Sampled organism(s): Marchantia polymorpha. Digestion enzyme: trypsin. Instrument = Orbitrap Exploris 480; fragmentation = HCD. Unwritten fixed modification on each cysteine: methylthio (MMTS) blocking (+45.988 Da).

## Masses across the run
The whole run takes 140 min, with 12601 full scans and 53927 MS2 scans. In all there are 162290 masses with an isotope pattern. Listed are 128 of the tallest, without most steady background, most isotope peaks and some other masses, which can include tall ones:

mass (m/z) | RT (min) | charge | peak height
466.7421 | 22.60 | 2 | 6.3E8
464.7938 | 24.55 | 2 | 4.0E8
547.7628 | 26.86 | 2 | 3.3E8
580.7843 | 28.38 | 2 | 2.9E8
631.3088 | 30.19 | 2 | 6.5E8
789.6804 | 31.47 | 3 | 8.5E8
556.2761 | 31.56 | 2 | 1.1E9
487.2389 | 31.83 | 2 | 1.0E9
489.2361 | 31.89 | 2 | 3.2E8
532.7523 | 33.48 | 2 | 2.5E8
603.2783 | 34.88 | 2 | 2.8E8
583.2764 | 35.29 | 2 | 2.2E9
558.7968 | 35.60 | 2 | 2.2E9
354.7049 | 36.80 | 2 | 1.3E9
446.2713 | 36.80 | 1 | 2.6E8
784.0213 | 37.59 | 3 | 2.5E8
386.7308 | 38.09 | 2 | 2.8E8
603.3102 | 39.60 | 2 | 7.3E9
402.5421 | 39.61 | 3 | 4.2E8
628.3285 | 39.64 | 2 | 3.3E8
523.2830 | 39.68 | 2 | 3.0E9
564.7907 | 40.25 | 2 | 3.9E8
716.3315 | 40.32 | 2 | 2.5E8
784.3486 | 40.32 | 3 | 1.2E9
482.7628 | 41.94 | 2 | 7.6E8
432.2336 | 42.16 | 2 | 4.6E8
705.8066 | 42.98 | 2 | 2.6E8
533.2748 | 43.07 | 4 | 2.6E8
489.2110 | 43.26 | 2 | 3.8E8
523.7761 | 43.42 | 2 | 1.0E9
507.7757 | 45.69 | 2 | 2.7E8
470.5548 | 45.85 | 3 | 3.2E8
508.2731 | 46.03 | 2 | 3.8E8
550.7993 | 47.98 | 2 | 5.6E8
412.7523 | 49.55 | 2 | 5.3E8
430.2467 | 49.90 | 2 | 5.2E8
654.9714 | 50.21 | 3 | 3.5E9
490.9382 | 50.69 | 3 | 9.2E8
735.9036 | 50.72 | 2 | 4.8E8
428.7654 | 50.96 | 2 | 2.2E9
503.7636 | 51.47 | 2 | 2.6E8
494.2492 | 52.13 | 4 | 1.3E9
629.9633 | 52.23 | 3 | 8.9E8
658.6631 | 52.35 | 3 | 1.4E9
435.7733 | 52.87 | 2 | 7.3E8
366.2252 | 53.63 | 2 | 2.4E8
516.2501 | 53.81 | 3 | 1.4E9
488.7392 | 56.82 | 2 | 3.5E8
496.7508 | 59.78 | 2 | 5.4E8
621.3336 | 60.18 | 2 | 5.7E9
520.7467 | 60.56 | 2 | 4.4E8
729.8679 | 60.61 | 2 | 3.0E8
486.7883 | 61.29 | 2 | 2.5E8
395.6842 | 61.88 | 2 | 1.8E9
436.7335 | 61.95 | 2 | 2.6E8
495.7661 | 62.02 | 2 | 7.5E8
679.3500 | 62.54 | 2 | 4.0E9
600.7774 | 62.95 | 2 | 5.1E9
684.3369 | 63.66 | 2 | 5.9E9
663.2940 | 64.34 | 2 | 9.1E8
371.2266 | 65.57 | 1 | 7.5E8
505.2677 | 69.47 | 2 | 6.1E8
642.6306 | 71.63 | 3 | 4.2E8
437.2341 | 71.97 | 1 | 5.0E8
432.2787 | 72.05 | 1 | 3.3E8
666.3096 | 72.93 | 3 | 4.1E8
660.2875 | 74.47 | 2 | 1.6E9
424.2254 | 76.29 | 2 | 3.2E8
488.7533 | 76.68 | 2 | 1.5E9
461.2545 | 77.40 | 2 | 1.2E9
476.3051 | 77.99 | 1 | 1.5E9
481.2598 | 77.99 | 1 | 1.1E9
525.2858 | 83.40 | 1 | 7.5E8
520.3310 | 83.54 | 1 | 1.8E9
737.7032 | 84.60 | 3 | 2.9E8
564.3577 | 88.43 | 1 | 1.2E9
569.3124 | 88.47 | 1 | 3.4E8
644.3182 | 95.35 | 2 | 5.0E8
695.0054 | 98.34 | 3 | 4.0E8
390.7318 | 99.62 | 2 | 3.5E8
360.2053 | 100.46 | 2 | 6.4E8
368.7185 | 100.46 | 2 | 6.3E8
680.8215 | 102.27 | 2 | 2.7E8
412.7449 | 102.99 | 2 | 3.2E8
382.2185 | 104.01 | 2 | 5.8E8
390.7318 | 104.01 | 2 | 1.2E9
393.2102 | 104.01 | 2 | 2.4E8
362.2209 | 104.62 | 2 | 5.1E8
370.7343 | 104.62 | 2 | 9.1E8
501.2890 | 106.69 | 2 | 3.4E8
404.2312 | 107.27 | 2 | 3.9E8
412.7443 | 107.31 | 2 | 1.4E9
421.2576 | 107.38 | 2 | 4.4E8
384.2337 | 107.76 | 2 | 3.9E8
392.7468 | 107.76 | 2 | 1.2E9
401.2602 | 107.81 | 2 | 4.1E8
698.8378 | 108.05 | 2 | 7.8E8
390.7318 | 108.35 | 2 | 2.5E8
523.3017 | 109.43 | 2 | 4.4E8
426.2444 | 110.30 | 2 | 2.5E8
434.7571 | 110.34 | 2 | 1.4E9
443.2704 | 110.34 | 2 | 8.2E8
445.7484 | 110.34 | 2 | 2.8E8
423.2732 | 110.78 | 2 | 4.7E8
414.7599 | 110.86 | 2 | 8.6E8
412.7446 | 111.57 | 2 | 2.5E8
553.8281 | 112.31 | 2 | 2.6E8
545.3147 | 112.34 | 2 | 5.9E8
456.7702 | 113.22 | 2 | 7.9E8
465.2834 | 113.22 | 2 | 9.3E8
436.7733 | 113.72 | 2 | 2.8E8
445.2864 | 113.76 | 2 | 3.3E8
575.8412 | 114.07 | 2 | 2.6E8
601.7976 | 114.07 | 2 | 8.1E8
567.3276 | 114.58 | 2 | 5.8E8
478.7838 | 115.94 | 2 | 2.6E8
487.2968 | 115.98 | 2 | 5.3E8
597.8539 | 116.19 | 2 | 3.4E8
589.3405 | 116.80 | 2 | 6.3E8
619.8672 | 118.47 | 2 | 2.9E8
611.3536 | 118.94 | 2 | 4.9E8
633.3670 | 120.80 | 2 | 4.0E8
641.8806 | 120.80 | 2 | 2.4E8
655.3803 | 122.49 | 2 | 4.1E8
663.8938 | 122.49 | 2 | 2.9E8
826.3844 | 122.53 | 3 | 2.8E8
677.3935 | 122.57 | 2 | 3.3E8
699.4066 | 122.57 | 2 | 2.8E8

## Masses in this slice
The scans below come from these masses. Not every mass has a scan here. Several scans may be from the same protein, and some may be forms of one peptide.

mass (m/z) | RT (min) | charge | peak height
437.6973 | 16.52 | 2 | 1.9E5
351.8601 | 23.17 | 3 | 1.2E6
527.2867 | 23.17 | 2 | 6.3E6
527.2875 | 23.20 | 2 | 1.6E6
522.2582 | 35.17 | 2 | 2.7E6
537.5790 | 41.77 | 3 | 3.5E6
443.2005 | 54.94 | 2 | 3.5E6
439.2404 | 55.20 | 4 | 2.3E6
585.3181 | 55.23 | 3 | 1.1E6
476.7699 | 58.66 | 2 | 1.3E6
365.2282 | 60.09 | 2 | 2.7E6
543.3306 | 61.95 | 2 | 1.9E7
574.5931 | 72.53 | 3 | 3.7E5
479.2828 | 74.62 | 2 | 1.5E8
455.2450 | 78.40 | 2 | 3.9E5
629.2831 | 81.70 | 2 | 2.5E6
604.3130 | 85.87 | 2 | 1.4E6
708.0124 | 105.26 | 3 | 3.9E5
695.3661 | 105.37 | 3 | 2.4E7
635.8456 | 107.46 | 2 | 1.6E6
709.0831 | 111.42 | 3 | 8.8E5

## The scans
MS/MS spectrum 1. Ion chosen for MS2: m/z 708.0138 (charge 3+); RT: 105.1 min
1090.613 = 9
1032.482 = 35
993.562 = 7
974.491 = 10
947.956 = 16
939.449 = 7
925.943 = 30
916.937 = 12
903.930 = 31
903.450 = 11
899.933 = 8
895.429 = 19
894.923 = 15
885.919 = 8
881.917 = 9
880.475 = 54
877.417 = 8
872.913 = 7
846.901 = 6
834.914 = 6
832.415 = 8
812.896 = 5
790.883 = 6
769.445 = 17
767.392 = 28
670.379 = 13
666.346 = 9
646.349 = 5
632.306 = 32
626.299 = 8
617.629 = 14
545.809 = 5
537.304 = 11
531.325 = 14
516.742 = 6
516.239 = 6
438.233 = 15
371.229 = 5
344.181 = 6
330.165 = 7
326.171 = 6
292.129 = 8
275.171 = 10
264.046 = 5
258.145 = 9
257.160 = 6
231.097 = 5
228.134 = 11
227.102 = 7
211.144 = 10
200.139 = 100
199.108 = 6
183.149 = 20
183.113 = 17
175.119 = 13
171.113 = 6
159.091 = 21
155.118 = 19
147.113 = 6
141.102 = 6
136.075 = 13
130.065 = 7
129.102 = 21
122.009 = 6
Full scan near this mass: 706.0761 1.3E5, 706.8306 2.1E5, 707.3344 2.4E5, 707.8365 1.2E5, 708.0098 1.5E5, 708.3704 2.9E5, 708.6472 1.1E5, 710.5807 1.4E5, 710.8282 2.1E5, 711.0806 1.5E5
Assignments: y1 = 175.119; y5 = 531.325; y6 = 646.349; y8 = 832.415; y9 = 903.450; y10 = 974.491; y16^2+ = 834.914; y18^2+ = 947.956; y18^3+ = 632.306; b2 = 228.134; y5-H2O^2+ = 257.160; y18-NH3^2+ = 939.449; a2 = 200.139
Sequence: NIPELETITVAAGEDTAIAR and a calcium ion in place of two protons (+37.947 Da), position not fixed by the fragments
Est. probability: 0.40

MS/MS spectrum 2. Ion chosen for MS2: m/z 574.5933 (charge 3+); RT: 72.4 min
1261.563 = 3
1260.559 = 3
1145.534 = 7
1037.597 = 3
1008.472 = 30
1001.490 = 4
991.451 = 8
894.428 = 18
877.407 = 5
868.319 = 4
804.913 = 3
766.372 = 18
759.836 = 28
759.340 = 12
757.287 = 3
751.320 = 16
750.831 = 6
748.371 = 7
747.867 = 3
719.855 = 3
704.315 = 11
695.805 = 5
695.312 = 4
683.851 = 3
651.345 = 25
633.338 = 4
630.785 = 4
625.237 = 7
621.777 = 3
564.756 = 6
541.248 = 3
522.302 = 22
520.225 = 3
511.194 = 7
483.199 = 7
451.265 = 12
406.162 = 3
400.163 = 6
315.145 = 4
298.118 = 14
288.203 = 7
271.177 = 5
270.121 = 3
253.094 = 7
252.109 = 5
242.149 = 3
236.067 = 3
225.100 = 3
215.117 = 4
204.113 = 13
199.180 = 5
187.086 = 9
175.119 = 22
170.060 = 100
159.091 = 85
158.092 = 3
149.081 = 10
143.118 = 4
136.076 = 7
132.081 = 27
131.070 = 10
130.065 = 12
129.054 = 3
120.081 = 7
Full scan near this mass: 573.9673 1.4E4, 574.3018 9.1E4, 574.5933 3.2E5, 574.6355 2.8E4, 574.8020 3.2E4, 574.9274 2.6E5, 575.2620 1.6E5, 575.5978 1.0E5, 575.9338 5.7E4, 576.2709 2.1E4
Assignments: y1 = 175.119; y2 = 288.203; y3 = 451.265; y4 = 522.302; y5 = 651.345; y6 = 766.372; y7 = 894.428; y8 = 1008.472; y9 = 1145.534; y10 = 1260.559; y10^2+ = 630.785; y11^2+ = 704.315; b2 = 315.145; y1-NH3 = 158.092; y2-NH3 = 271.177; y5-H2O = 633.338; y7-NH3 = 877.407; y8-NH3 = 991.451; y9-NH3^2+ = 564.756; y10-H2O^2+ = 621.777; y11-H2O^2+ = 695.312; y11-NH3^2+ = 695.805; y12-H2O^2+ = 759.340; y12-NH3^2+ = 759.836; b2-NH3 = 298.118; b6-NH3^2+ = 406.162; internal-HN = 252.109; internal-DH = 253.094; internal-FDH = 400.163; Imm-F = 120.081; Imm-Y = 136.076; Imm-W = 159.091; y10 isotope = 1261.563
Sequence: WQFDHNQDEAYLR
Est. probability: 0.99

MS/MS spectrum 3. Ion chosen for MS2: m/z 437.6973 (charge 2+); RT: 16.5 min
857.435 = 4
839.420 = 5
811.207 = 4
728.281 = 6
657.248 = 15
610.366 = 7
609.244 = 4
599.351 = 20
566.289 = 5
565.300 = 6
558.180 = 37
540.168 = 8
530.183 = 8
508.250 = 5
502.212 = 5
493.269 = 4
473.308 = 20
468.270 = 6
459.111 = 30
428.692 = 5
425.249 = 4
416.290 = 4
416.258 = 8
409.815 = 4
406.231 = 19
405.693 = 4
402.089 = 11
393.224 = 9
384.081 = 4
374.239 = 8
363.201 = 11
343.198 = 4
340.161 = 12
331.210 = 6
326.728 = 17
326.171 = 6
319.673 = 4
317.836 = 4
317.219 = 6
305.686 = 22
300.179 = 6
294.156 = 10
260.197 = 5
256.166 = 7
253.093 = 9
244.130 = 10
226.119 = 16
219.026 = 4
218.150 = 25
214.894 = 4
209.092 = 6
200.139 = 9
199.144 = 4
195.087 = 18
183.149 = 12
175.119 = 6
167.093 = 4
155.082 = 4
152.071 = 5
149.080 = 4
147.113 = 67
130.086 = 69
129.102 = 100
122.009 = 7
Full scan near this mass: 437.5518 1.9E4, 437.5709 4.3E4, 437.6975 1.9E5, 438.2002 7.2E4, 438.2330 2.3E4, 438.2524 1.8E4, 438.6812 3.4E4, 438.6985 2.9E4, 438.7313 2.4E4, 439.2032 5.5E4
Assignments: y1 = 147.113; y2 = 218.150; y3 = 317.219; y4 = 416.290; y5 = 473.308; y6 = 610.366; y6^2+ = 305.686; y7^2+ = 363.201; b3 = 402.089; b4 = 459.111; b5 = 558.180; b6 = 657.248; b7 = 728.281; y1-H2O = 129.102; y1-NH3 = 130.086; y2-H2O = 200.139; b3-H2O = 384.081; b5-H2O = 540.168; a1 = 122.009; a5 = 530.183; prec-H2O^2+ = 428.692; internal-HG-CO = 167.093; internal-HG = 195.087; internal-VV = 199.144; internal-DH = 253.093; internal-GVV = 256.166; internal-HGV = 294.156; internal-HGVV = 393.224
Sequence: CDHGVVAK
Est. probability: 0.99

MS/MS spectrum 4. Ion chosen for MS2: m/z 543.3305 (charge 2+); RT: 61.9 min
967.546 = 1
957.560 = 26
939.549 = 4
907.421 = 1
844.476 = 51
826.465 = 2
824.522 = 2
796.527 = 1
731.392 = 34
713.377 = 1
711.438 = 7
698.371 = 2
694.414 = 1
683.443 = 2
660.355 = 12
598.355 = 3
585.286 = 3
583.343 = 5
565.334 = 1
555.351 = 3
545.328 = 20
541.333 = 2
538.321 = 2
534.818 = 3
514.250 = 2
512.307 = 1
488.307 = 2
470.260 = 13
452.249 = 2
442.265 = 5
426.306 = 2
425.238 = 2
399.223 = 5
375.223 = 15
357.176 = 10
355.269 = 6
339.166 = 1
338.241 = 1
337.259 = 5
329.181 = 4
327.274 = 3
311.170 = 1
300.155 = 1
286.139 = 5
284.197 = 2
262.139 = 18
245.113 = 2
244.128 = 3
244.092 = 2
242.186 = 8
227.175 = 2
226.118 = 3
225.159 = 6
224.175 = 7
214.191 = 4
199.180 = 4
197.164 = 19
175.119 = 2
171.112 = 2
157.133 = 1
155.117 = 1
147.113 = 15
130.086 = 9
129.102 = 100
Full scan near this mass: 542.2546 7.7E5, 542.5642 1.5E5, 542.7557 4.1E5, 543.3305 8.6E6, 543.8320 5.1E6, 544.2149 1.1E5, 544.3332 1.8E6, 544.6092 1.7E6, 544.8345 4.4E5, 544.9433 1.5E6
Assignments: y1 = 147.113; y2 = 262.139; y3 = 375.223; y4 = 488.307; y5 = 545.328; y6 = 660.355; y7 = 731.392; y8 = 844.476; y9 = 957.560; b2 = 242.186; b3 = 355.269; b4 = 426.306; b5 = 541.333; b6 = 598.355; b7 = 711.438; b8 = 824.522; b9 = 939.549; y1-H2O = 129.102; y1-NH3 = 130.086; y2-H2O = 244.128; y2-NH3 = 245.113; y7-H2O = 713.377; y8-H2O = 826.465; b2-H2O = 224.175; b2-NH3 = 225.159; b3-H2O = 337.259; b3-NH3 = 338.241; b7-NH3 = 694.414; a2 = 214.191; a3 = 327.274; a7 = 683.443; a8 = 796.527; prec-NH3^2+ = 534.818; internal-GL = 171.112; internal-LI-CO = 199.180; internal-LI = 227.175; internal-ADG = 244.092; internal-GLL = 284.197; internal-DGL = 286.139; internal-IAD = 300.155; internal-IADG = 357.176; internal-DGLL = 399.223
Sequence: KLIADGLLDK
Est. probability: 0.99

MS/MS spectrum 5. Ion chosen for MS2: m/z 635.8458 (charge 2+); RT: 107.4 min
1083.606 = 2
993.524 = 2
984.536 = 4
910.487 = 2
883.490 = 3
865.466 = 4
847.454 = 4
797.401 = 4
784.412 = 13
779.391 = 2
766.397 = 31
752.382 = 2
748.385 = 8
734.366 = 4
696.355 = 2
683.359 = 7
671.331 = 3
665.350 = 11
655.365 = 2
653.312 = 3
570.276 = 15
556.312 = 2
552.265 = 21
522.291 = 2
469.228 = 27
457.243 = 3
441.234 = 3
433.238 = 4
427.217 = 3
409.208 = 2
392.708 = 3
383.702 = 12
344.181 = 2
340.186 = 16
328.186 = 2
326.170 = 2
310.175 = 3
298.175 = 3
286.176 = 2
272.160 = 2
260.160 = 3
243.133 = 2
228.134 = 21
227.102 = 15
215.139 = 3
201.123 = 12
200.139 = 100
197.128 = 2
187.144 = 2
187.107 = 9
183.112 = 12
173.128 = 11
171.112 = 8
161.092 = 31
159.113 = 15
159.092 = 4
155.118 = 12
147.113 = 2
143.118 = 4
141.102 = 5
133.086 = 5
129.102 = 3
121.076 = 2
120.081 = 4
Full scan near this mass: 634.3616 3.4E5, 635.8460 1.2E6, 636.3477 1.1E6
Assignments: y2 = 161.092; y3 = 260.160; b2 = 228.134; b6 = 696.355; b7 = 797.401; b8 = 910.487; b7-H2O = 779.391; b9-H2O = 993.524; a2 = 200.139; internal-TVA = 272.160; internal-LET-H2O = 326.170; internal-IPE = 340.186; internal-LET = 344.181; internal-PELE = 469.228; internal-PELET = 570.276; internal-PELETI = 683.359
Sequence: NIPELETITVAA
Est. probability: 0.99

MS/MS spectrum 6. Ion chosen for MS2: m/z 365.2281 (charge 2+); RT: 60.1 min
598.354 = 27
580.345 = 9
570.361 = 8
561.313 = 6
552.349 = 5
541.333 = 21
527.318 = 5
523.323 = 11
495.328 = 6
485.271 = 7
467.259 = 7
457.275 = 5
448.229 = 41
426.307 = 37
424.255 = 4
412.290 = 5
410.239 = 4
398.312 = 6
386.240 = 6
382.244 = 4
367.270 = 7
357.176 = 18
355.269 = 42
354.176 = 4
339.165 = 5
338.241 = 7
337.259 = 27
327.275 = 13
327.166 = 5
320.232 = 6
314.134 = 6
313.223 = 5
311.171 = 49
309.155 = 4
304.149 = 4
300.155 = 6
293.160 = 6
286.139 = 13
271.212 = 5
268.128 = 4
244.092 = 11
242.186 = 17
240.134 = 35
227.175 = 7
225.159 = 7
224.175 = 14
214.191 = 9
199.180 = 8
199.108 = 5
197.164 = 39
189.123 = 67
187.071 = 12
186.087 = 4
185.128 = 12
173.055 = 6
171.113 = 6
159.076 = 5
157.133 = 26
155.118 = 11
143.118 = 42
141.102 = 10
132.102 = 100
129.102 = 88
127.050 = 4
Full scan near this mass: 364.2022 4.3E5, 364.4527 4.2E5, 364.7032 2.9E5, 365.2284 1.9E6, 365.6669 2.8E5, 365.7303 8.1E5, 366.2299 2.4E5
Against scan 4, the neutral mass is about 356.20 Da lighter. Recurring here: that scan's b2, b3, b4, b5 and b6. Shifted by that mass: that scan's y4 to 132.102 (y1 here), y5 to 189.123 (y2 here), y6 to 304.149 (y3 here).
Assignments: y1 = 132.102; y2 = 189.123; y3 = 304.149; b2 = 242.186; b3 = 355.269; b4 = 426.307; b5 = 541.333; b6 = 598.354; y2-H2O = 171.113; y3-H2O = 286.139; y4-H2O = 357.176; b2-H2O = 224.175; b2-NH3 = 225.159; b3-H2O = 337.259; b3-NH3 = 338.241; b5-H2O = 523.323; b6-H2O = 580.345; a2 = 214.191; a3 = 327.275; a4 = 398.312; a6 = 570.361; internal-IA-CO = 157.133; internal-AD-CO = 159.076; internal-DG = 173.055; internal-IA = 185.128; internal-AD = 187.071; internal-LI-CO = 199.180; internal-LI = 227.175; internal-ADG = 244.092; internal-IAD = 300.155
Sequence: KLIADGL
Est. probability: 0.98

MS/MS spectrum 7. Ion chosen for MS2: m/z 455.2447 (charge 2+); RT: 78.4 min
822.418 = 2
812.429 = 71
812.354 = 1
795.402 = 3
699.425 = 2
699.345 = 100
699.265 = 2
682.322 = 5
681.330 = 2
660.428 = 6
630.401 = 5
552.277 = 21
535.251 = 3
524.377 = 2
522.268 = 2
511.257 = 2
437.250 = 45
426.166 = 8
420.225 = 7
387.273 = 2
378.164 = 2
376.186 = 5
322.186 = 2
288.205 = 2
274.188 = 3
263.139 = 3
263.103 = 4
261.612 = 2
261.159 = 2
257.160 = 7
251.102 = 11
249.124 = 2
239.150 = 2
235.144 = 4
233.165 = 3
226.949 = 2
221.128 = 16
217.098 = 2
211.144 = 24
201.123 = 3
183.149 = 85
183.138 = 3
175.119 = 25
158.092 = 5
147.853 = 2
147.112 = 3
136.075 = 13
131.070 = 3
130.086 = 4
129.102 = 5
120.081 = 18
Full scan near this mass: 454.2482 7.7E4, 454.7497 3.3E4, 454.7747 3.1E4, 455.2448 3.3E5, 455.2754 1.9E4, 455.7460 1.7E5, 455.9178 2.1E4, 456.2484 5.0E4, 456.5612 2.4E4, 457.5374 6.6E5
Assignments: y1 = 175.119; y2 = 274.188; y3 = 437.250; y4 = 552.277; y5 = 699.345; y6 = 812.429; b2 = 211.144; y1-NH3 = 158.092; y2-NH3 = 257.160; y3-NH3 = 420.225; y4-NH3 = 535.251; y5-H2O = 681.330; y5-NH3 = 682.322; y6-NH3 = 795.402; a2 = 183.149; internal-LF-CO = 233.165; internal-YV-CO = 235.144; internal-LF = 261.159; internal-FD = 263.103; internal-YV = 263.139; internal-LFD = 376.186; internal-DYV = 378.164; internal-FDY = 426.166; Imm-F = 120.081; Imm-Y = 136.075
Sequence: PLFDYVR
Est. probability: 0.95

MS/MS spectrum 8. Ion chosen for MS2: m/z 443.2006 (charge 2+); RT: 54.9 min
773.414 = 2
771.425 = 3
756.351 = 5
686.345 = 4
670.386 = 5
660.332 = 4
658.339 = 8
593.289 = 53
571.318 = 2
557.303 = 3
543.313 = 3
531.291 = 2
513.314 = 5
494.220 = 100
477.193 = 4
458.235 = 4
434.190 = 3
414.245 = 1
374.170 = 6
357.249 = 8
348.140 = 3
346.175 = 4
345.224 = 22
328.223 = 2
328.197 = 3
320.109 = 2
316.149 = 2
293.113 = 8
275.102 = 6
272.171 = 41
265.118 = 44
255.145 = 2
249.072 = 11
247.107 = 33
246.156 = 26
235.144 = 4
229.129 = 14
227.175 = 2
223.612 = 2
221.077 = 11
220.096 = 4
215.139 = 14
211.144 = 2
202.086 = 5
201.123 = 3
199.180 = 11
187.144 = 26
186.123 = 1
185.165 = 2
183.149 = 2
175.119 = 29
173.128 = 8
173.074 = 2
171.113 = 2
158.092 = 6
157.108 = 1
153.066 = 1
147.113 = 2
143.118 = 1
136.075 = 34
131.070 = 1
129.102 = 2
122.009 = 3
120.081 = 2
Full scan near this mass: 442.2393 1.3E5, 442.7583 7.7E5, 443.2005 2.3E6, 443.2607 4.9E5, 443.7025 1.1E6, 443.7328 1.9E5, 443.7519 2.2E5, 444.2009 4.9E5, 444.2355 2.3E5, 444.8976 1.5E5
Assignments: y1 = 175.119; y2 = 246.156; y3 = 345.224; y4 = 494.220; y5 = 593.289; y6 = 756.351; b2 = 293.113; y1-H2O = 157.108; y1-NH3 = 158.092; y2-NH3 = 229.129; y3-NH3 = 328.197; y4-NH3 = 477.193; b2-H2O = 275.102; b3-H2O = 374.170; a2 = 265.118; prec-H2O^2+ = 434.190; internal-VA-CO = 143.118; internal-VA = 171.113; internal-VC-CO = 221.077; internal-VC = 249.072; internal-CVA = 320.109; internal-VCV = 348.140; Imm-Y = 136.075
Sequence: EYVCVAR
Est. probability: 0.99

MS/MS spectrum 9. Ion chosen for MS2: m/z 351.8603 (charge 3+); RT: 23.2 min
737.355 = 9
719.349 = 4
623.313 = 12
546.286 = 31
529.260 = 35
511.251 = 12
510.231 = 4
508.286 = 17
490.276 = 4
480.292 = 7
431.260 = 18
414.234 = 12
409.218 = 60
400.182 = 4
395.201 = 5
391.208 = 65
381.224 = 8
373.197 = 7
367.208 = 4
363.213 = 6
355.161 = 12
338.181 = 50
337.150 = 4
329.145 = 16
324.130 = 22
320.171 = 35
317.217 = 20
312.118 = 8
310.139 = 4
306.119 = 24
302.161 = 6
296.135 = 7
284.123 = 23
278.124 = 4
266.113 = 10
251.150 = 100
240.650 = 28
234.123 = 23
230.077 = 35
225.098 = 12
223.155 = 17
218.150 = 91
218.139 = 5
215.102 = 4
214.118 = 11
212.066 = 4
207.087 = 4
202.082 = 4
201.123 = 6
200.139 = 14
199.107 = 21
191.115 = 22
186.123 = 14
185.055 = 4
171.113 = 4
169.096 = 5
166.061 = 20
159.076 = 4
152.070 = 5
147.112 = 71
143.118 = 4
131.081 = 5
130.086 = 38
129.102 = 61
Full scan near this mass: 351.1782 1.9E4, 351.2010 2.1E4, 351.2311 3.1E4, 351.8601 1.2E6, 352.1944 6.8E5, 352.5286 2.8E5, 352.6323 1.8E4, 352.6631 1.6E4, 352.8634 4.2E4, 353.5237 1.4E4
Assignments: y1 = 147.112; y2 = 218.150; y3 = 317.217; y4 = 431.260; y5 = 546.286; b2 = 251.150; b3 = 338.181; b4 = 409.218; b5 = 508.286; b6 = 623.313; b7 = 737.355; y1-H2O = 129.102; y1-NH3 = 130.086; y2-H2O = 200.139; y2-NH3 = 201.123; y4-NH3 = 414.234; y5-NH3 = 529.260; b3-H2O = 320.171; b4-H2O = 391.208; b5-H2O = 490.276; b7-H2O = 719.349; a2 = 223.155; a4 = 381.224; a5 = 480.292; internal-SA-CO = 131.081; internal-AV-CO = 143.118; internal-SA = 159.076; internal-AV = 171.113; internal-NV-CO = 186.123; internal-DN-CO = 202.082; internal-HS-H2O = 207.087; internal-NV = 214.118; internal-VD = 215.102; internal-HS = 225.098; internal-DN = 230.077; internal-HSA-H2O = 278.124; internal-HSA = 296.135; internal-VDN = 329.145; internal-HSAV = 395.201; internal-AVDN = 400.182
Sequence: LHSAVDNVAK
Est. probability: 0.99

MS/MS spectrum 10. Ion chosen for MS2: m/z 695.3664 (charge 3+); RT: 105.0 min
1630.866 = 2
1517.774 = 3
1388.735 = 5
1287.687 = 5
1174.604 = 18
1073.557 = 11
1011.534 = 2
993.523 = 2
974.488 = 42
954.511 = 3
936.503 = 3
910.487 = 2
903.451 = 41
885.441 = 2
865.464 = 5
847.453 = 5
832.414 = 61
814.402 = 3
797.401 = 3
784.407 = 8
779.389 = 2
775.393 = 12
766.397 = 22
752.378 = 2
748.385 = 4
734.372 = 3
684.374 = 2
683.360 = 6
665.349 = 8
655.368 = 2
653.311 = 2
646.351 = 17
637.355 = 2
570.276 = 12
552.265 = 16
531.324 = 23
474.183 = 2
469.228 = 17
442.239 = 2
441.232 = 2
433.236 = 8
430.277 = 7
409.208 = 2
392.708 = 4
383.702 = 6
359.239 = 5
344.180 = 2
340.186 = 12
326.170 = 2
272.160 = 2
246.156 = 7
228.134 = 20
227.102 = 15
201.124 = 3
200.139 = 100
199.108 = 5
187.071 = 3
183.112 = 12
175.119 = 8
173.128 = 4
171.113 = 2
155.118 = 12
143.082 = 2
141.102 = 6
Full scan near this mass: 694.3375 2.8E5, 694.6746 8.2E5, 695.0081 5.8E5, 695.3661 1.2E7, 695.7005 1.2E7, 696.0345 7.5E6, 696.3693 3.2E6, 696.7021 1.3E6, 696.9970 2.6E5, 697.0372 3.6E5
Relative to scan 5, this peptide measures about 813.40 Da heavier. The peaks in common include scan 5's b2, b7 and b8. Moved by the same mass: that scan's y2 to 974.488 (y10 here), y3 to 1073.557 (y11 here).
Assignments: y1 = 175.119; y2 = 246.156; y3 = 359.239; y4 = 430.277; y5 = 531.324; y6 = 646.351; y7 = 775.393; y8 = 832.414; y9 = 903.451; y10 = 974.488; y11 = 1073.557; y12 = 1174.604; y13 = 1287.687; y14 = 1388.735; y15 = 1517.774; y16 = 1630.866; b2 = 228.134; b7 = 797.401; b8 = 910.487; b9 = 1011.534; y8-H2O = 814.402; y9-H2O = 885.441; b7-H2O = 779.389; b9-H2O = 993.523; a2 = 200.139; internal-AA = 143.082; internal-VA = 171.113; internal-TV-CO = 173.128; internal-TV-H2O = 183.112; internal-GE = 187.071; internal-PE-CO = 199.108; internal-TV = 201.124; internal-PE = 227.102; internal-TVA = 272.160; internal-LET-H2O = 326.170; internal-IPE = 340.186; internal-LET = 344.180; internal-PELE = 469.228; internal-PELET = 570.276; internal-PELETI = 683.360
Sequence: NIPELETITVAAGEDTAIAR
Est. probability: 0.99

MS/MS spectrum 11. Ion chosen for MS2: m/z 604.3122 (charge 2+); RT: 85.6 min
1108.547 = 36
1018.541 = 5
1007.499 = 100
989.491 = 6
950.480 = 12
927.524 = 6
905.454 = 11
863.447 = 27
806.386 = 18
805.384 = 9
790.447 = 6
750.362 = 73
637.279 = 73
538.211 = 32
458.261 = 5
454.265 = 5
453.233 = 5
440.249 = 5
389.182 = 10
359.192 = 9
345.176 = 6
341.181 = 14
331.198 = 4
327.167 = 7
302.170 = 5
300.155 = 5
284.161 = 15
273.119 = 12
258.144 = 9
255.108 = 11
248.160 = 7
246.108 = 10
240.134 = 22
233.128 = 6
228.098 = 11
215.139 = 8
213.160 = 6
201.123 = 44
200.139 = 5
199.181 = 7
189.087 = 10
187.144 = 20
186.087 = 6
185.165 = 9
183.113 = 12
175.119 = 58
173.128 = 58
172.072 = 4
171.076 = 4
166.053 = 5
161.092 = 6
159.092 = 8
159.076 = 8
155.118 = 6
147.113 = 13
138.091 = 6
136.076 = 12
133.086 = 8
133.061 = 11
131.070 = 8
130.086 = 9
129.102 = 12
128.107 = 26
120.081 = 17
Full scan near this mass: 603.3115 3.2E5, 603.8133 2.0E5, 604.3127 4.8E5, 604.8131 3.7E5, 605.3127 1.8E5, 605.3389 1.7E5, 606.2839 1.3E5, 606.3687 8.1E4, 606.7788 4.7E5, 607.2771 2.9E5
Assignments: y1 = 175.119; y4 = 538.211; y5 = 637.279; y6 = 750.362; y7 = 863.447; y8 = 950.480; y9 = 1007.499; y10 = 1108.547; b2 = 201.123; b3 = 258.144; b4 = 345.176; b5 = 458.261; y2-NH3 = 273.119; y9-H2O = 989.491; b2-H2O = 183.113; b3-H2O = 240.134; b4-H2O = 327.167; b5-H2O = 440.249; a2 = 173.128; internal-TG = 159.076; internal-IV-CO = 185.165; internal-IV = 213.160; internal-TGS-H2O = 228.098; internal-TGS = 246.108; internal-TGSL = 359.192
Sequence: VTGSLIVCVDR
Est. probability: 0.99

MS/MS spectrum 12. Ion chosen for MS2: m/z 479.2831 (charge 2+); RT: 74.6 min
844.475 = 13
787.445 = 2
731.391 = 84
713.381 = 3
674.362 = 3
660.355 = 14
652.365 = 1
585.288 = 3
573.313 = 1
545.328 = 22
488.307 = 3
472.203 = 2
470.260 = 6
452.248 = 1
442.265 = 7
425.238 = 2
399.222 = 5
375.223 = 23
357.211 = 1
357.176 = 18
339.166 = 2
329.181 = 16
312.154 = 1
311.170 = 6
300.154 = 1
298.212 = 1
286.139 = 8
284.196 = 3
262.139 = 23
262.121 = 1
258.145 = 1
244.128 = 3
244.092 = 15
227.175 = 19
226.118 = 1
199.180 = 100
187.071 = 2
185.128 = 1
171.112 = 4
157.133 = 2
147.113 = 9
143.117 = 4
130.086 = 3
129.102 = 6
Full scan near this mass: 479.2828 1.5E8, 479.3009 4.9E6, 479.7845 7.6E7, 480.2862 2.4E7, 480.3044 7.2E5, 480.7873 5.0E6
Compared with scan 4, this peptide measures about 128.09 Da lighter. Shared peaks include scan 4's y1, y2, y3, y4, y5, y6, y7 and y8. Moved by the same mass: that scan's b3 to 227.175 (b2 here), b4 to 298.212 (b3 here), b6 to 470.260 (b5 here).
Assignments: y1 = 147.113; y2 = 262.139; y3 = 375.223; y4 = 488.307; y5 = 545.328; y6 = 660.355; y7 = 731.391; y8 = 844.475; b2 = 227.175; b3 = 298.212; b5 = 470.260; y1-H2O = 129.102; y1-NH3 = 130.086; y2-H2O = 244.128; y3-H2O = 357.211; y7-H2O = 713.381; b5-H2O = 452.248; a2 = 199.180; a5 = 442.265; internal-GL-CO = 143.117; internal-IA-CO = 157.133; internal-GL = 171.112; internal-IA = 185.128; internal-AD = 187.071; internal-ADG = 244.092; internal-GLL = 284.196; internal-DGL = 286.139; internal-IAD = 300.154; internal-IADG = 357.176; internal-DGLL = 399.222
Sequence: LIADGLLDK
Est. probability: 0.99

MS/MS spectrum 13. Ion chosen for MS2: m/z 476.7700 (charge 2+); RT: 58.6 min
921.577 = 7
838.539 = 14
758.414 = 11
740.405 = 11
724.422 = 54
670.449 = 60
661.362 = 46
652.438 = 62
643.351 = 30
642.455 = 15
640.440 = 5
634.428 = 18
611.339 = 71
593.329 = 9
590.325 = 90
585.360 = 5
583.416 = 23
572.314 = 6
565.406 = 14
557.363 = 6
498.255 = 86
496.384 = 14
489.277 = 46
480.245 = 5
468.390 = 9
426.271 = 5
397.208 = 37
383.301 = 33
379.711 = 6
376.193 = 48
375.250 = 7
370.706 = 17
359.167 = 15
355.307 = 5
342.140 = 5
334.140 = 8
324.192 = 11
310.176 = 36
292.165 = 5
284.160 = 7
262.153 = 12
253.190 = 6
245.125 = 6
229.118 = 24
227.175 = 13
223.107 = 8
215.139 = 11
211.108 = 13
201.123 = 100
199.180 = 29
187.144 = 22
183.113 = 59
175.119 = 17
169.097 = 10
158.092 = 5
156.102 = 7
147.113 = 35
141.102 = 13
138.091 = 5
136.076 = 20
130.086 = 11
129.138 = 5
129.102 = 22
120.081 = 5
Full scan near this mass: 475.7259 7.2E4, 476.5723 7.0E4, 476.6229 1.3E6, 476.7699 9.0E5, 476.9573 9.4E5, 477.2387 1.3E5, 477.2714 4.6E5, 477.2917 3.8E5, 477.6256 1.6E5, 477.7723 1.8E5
Assignments: y1 = 147.113; y2 = 310.176; y3 = 397.208; y4 = 498.255; y5 = 611.339; y6 = 724.422; b2 = 229.118; y1-H2O = 129.102; y1-NH3 = 130.086; y2-H2O = 292.165; y4-H2O = 480.245; y5-H2O = 593.329; b2-H2O = 211.108; b3-H2O = 324.192; a2 = 201.123; Imm-Y = 136.076
Sequence: EVLLTSYK
Est. probability: 0.99

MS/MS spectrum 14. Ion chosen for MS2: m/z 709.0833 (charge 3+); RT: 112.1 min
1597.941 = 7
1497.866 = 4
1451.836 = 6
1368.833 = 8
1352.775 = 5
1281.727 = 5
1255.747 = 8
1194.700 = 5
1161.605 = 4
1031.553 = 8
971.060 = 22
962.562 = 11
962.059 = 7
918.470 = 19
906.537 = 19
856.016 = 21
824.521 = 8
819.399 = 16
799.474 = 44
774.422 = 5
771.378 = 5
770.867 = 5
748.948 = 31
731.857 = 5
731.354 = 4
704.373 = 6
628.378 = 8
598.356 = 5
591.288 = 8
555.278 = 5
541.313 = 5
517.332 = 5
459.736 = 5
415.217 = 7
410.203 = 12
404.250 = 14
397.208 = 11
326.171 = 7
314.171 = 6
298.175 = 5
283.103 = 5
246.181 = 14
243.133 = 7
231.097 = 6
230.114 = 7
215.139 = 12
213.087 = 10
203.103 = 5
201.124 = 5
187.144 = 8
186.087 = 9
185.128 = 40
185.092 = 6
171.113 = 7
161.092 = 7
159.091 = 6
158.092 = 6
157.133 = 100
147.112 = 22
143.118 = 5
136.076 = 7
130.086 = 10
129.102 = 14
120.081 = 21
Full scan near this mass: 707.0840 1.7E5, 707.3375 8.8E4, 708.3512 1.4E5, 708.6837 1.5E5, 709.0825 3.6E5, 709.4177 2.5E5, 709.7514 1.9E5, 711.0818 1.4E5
Assignments: y1 = 147.112; y2 = 246.181; y4 = 404.250; y5 = 517.332; y8 = 824.521; y11 = 1255.747; y11^2+ = 628.378; y12 = 1368.833; y14^2+ = 748.948; y15 = 1597.941; y15^2+ = 799.474; y16^2+ = 856.016; y17^2+ = 906.537; y18^2+ = 971.060; b2 = 185.128; b3 = 314.171; b4 = 415.217; y1-H2O = 129.102; y1-NH3 = 130.086; y18-H2O^2+ = 962.059; b4-H2O = 397.208; a2 = 157.133; internal-AV-CO = 143.118; internal-AV = 171.113; internal-TL-CO = 187.144; internal-IS = 201.124; internal-ET-CO = 203.103; internal-ET-H2O = 213.087; internal-TL = 215.139; internal-TGA = 230.114; internal-ET = 231.097; internal-IE = 243.133; Imm-F = 120.081; y18-H2O^2+ isotope = 962.562
Sequence: AIETLTGALFQRPPLISAVK
Est. probability: 0.99

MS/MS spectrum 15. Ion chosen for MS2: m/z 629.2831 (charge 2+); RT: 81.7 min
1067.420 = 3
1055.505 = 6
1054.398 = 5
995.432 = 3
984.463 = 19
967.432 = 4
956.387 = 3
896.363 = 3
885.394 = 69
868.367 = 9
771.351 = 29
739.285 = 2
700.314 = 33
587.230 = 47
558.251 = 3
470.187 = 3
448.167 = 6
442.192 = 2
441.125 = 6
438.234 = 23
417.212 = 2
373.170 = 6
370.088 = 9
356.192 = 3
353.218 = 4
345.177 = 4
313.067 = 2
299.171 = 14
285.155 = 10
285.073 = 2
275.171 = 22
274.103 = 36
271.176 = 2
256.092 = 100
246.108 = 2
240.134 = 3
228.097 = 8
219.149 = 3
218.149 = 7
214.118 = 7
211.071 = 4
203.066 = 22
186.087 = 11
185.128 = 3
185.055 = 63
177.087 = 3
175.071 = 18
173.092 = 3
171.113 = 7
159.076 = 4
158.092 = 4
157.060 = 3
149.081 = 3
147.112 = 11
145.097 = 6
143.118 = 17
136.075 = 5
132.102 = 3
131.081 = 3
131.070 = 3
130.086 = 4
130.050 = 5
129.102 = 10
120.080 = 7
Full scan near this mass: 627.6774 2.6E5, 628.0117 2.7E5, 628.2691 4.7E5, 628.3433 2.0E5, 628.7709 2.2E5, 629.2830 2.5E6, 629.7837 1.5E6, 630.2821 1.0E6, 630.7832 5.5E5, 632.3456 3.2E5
Assignments: y1 = 147.112; y2 = 218.149; y3 = 275.171; y4 = 438.234; y5 = 587.230; y6 = 700.314; y7 = 771.351; y8 = 885.394; y9 = 984.463; y10 = 1055.505; b2 = 203.066; b3 = 274.103; b4 = 373.170; b6 = 558.251; y1-H2O = 129.102; y1-NH3 = 130.086; y8-NH3 = 868.367; y9-NH3 = 967.432; b2-H2O = 185.055; b3-H2O = 256.092; b5-NH3 = 470.187; a2 = 175.071; a3 = 246.108; a4 = 345.177; internal-SA-CO = 131.081; internal-AV-CO = 143.118; internal-NA-CO = 158.092; internal-SA = 159.076; internal-AV = 171.113; internal-AI = 185.128; internal-NA = 186.087; internal-VN = 214.118; internal-CY-CO = 285.073; internal-AVN = 285.155; internal-NAI = 299.171; internal-CY = 313.067; internal-AVNA = 356.192; internal-CYG = 370.088; internal-CYGA = 441.125; internal-NAIC = 448.167; Imm-Y = 136.075
Sequence: DSAVNAICYGAK
Est. probability: 0.99

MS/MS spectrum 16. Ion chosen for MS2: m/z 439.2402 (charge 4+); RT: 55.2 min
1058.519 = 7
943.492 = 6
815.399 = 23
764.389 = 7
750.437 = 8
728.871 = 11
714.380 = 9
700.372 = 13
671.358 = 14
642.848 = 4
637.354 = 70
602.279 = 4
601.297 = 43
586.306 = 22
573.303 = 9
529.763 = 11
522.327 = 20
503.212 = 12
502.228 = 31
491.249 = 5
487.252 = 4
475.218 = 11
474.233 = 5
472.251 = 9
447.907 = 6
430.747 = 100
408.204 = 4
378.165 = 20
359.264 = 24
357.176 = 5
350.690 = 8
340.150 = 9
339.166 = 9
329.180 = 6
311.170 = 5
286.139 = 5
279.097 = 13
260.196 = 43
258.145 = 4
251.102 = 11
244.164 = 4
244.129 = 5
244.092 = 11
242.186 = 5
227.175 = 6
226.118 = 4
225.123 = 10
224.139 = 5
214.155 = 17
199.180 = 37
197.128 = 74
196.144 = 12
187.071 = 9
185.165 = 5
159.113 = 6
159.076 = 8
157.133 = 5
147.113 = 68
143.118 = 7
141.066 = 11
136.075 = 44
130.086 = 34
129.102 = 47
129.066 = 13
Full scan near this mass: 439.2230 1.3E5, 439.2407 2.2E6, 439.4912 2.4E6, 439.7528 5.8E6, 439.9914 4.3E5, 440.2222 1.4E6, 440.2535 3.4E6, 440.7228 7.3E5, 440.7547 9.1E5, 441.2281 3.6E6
Relative to scan 12, the neutral mass is about 796.38 Da heavier. Recurring here: that scan's b2 and y1. Moved by the same mass: scan 12's y2 to 1058.519 (y9 here).
Assignments: y1 = 147.113; y4 = 487.252; y4^2+ = 244.129; y6 = 700.372; y6^2+ = 350.690; y7 = 815.399; y7^2+ = 408.204; y8 = 943.492; y8^2+ = 472.251; y9 = 1058.519; y9^2+ = 529.763; y10^2+ = 586.306; y11^2+ = 642.848; y12^2+ = 671.358; y12^3+ = 447.907; y13^2+ = 728.871; y14^2+ = 764.389; b2 = 227.175; y1-H2O = 129.102; y1-NH3 = 130.086; y2-H2O = 258.145; a2 = 199.180; internal-ADG = 244.092; internal-DGL = 286.139; internal-IADG = 357.176
Sequence: LIADGLLDKN(+0.98)GRPNEK
Est. probability: 0.99

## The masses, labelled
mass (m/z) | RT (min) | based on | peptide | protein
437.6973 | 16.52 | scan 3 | CDHGVVAK | Uncharacterized protein (A0A176W938)
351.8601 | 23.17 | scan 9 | LHSAVDNVAK | Uncharacterized protein (A0A176W938)
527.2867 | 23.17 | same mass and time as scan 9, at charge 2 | LHSAVDNVAK | Uncharacterized protein (A0A176W938)
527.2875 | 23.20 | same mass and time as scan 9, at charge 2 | LHSAVDNVAK | Uncharacterized protein (A0A176W938)
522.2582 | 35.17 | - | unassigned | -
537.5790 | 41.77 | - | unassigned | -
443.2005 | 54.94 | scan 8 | EYVCVAR | Uncharacterized protein (A0A176W938)
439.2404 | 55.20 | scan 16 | LIADGLLDKN(+0.98)GRPNEK | Uncharacterized protein (A0A176W938)
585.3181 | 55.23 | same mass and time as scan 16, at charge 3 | LIADGLLDKN(+0.98)GRPNEK | Uncharacterized protein (A0A176W938)
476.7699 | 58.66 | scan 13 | EVLLTSYK | Uncharacterized protein (A0A176W938)
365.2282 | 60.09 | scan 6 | KLIADGL | Uncharacterized protein (A0A176W938)
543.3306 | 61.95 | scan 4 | KLIADGLLDK | Uncharacterized protein (A0A176W938)
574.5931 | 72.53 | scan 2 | WQFDHNQDEAYLR | Uncharacterized protein (A0A176W938)
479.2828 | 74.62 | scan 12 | LIADGLLDK | Uncharacterized protein (A0A176W938)
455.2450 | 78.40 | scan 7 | PLFDYVR | Uncharacterized protein (A0A176W938)
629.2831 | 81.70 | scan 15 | DSAVNAICYGAK | Uncharacterized protein (A0A176W938)
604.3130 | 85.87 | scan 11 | VTGSLIVCVDR | Uncharacterized protein (A0A176W938)
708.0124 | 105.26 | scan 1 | NIPELETITVAAGEDTAIAR and a calcium ion in place of two protons (+37.947 Da), position not fixed by the fragments (only a guess) | Uncharacterized protein (A0A176W938), if the peptide is right
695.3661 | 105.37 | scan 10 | NIPELETITVAAGEDTAIAR | Uncharacterized protein (A0A176W938)
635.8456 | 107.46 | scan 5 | NIPELETITVAA | Uncharacterized protein (A0A176W938)
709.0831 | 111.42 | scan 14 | AIETLTGALFQRPPLISAVK | Uncharacterized protein (A0A176W938)

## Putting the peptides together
- Scans 2, 3, 4, 5, 6, 7, 8, 9, 10, 11, 12, 13, 14, 15 and 16: 15 peptides of Uncharacterized protein (AXG93_4486s1110, A0A176W938). These scans cover residues 86-92, 132-142, 156-172, 176-195, 239-251, 258-265, 271-282, 326-333, 359-375 and 383-402 of its 557 residues. Scan 1 may belong here too.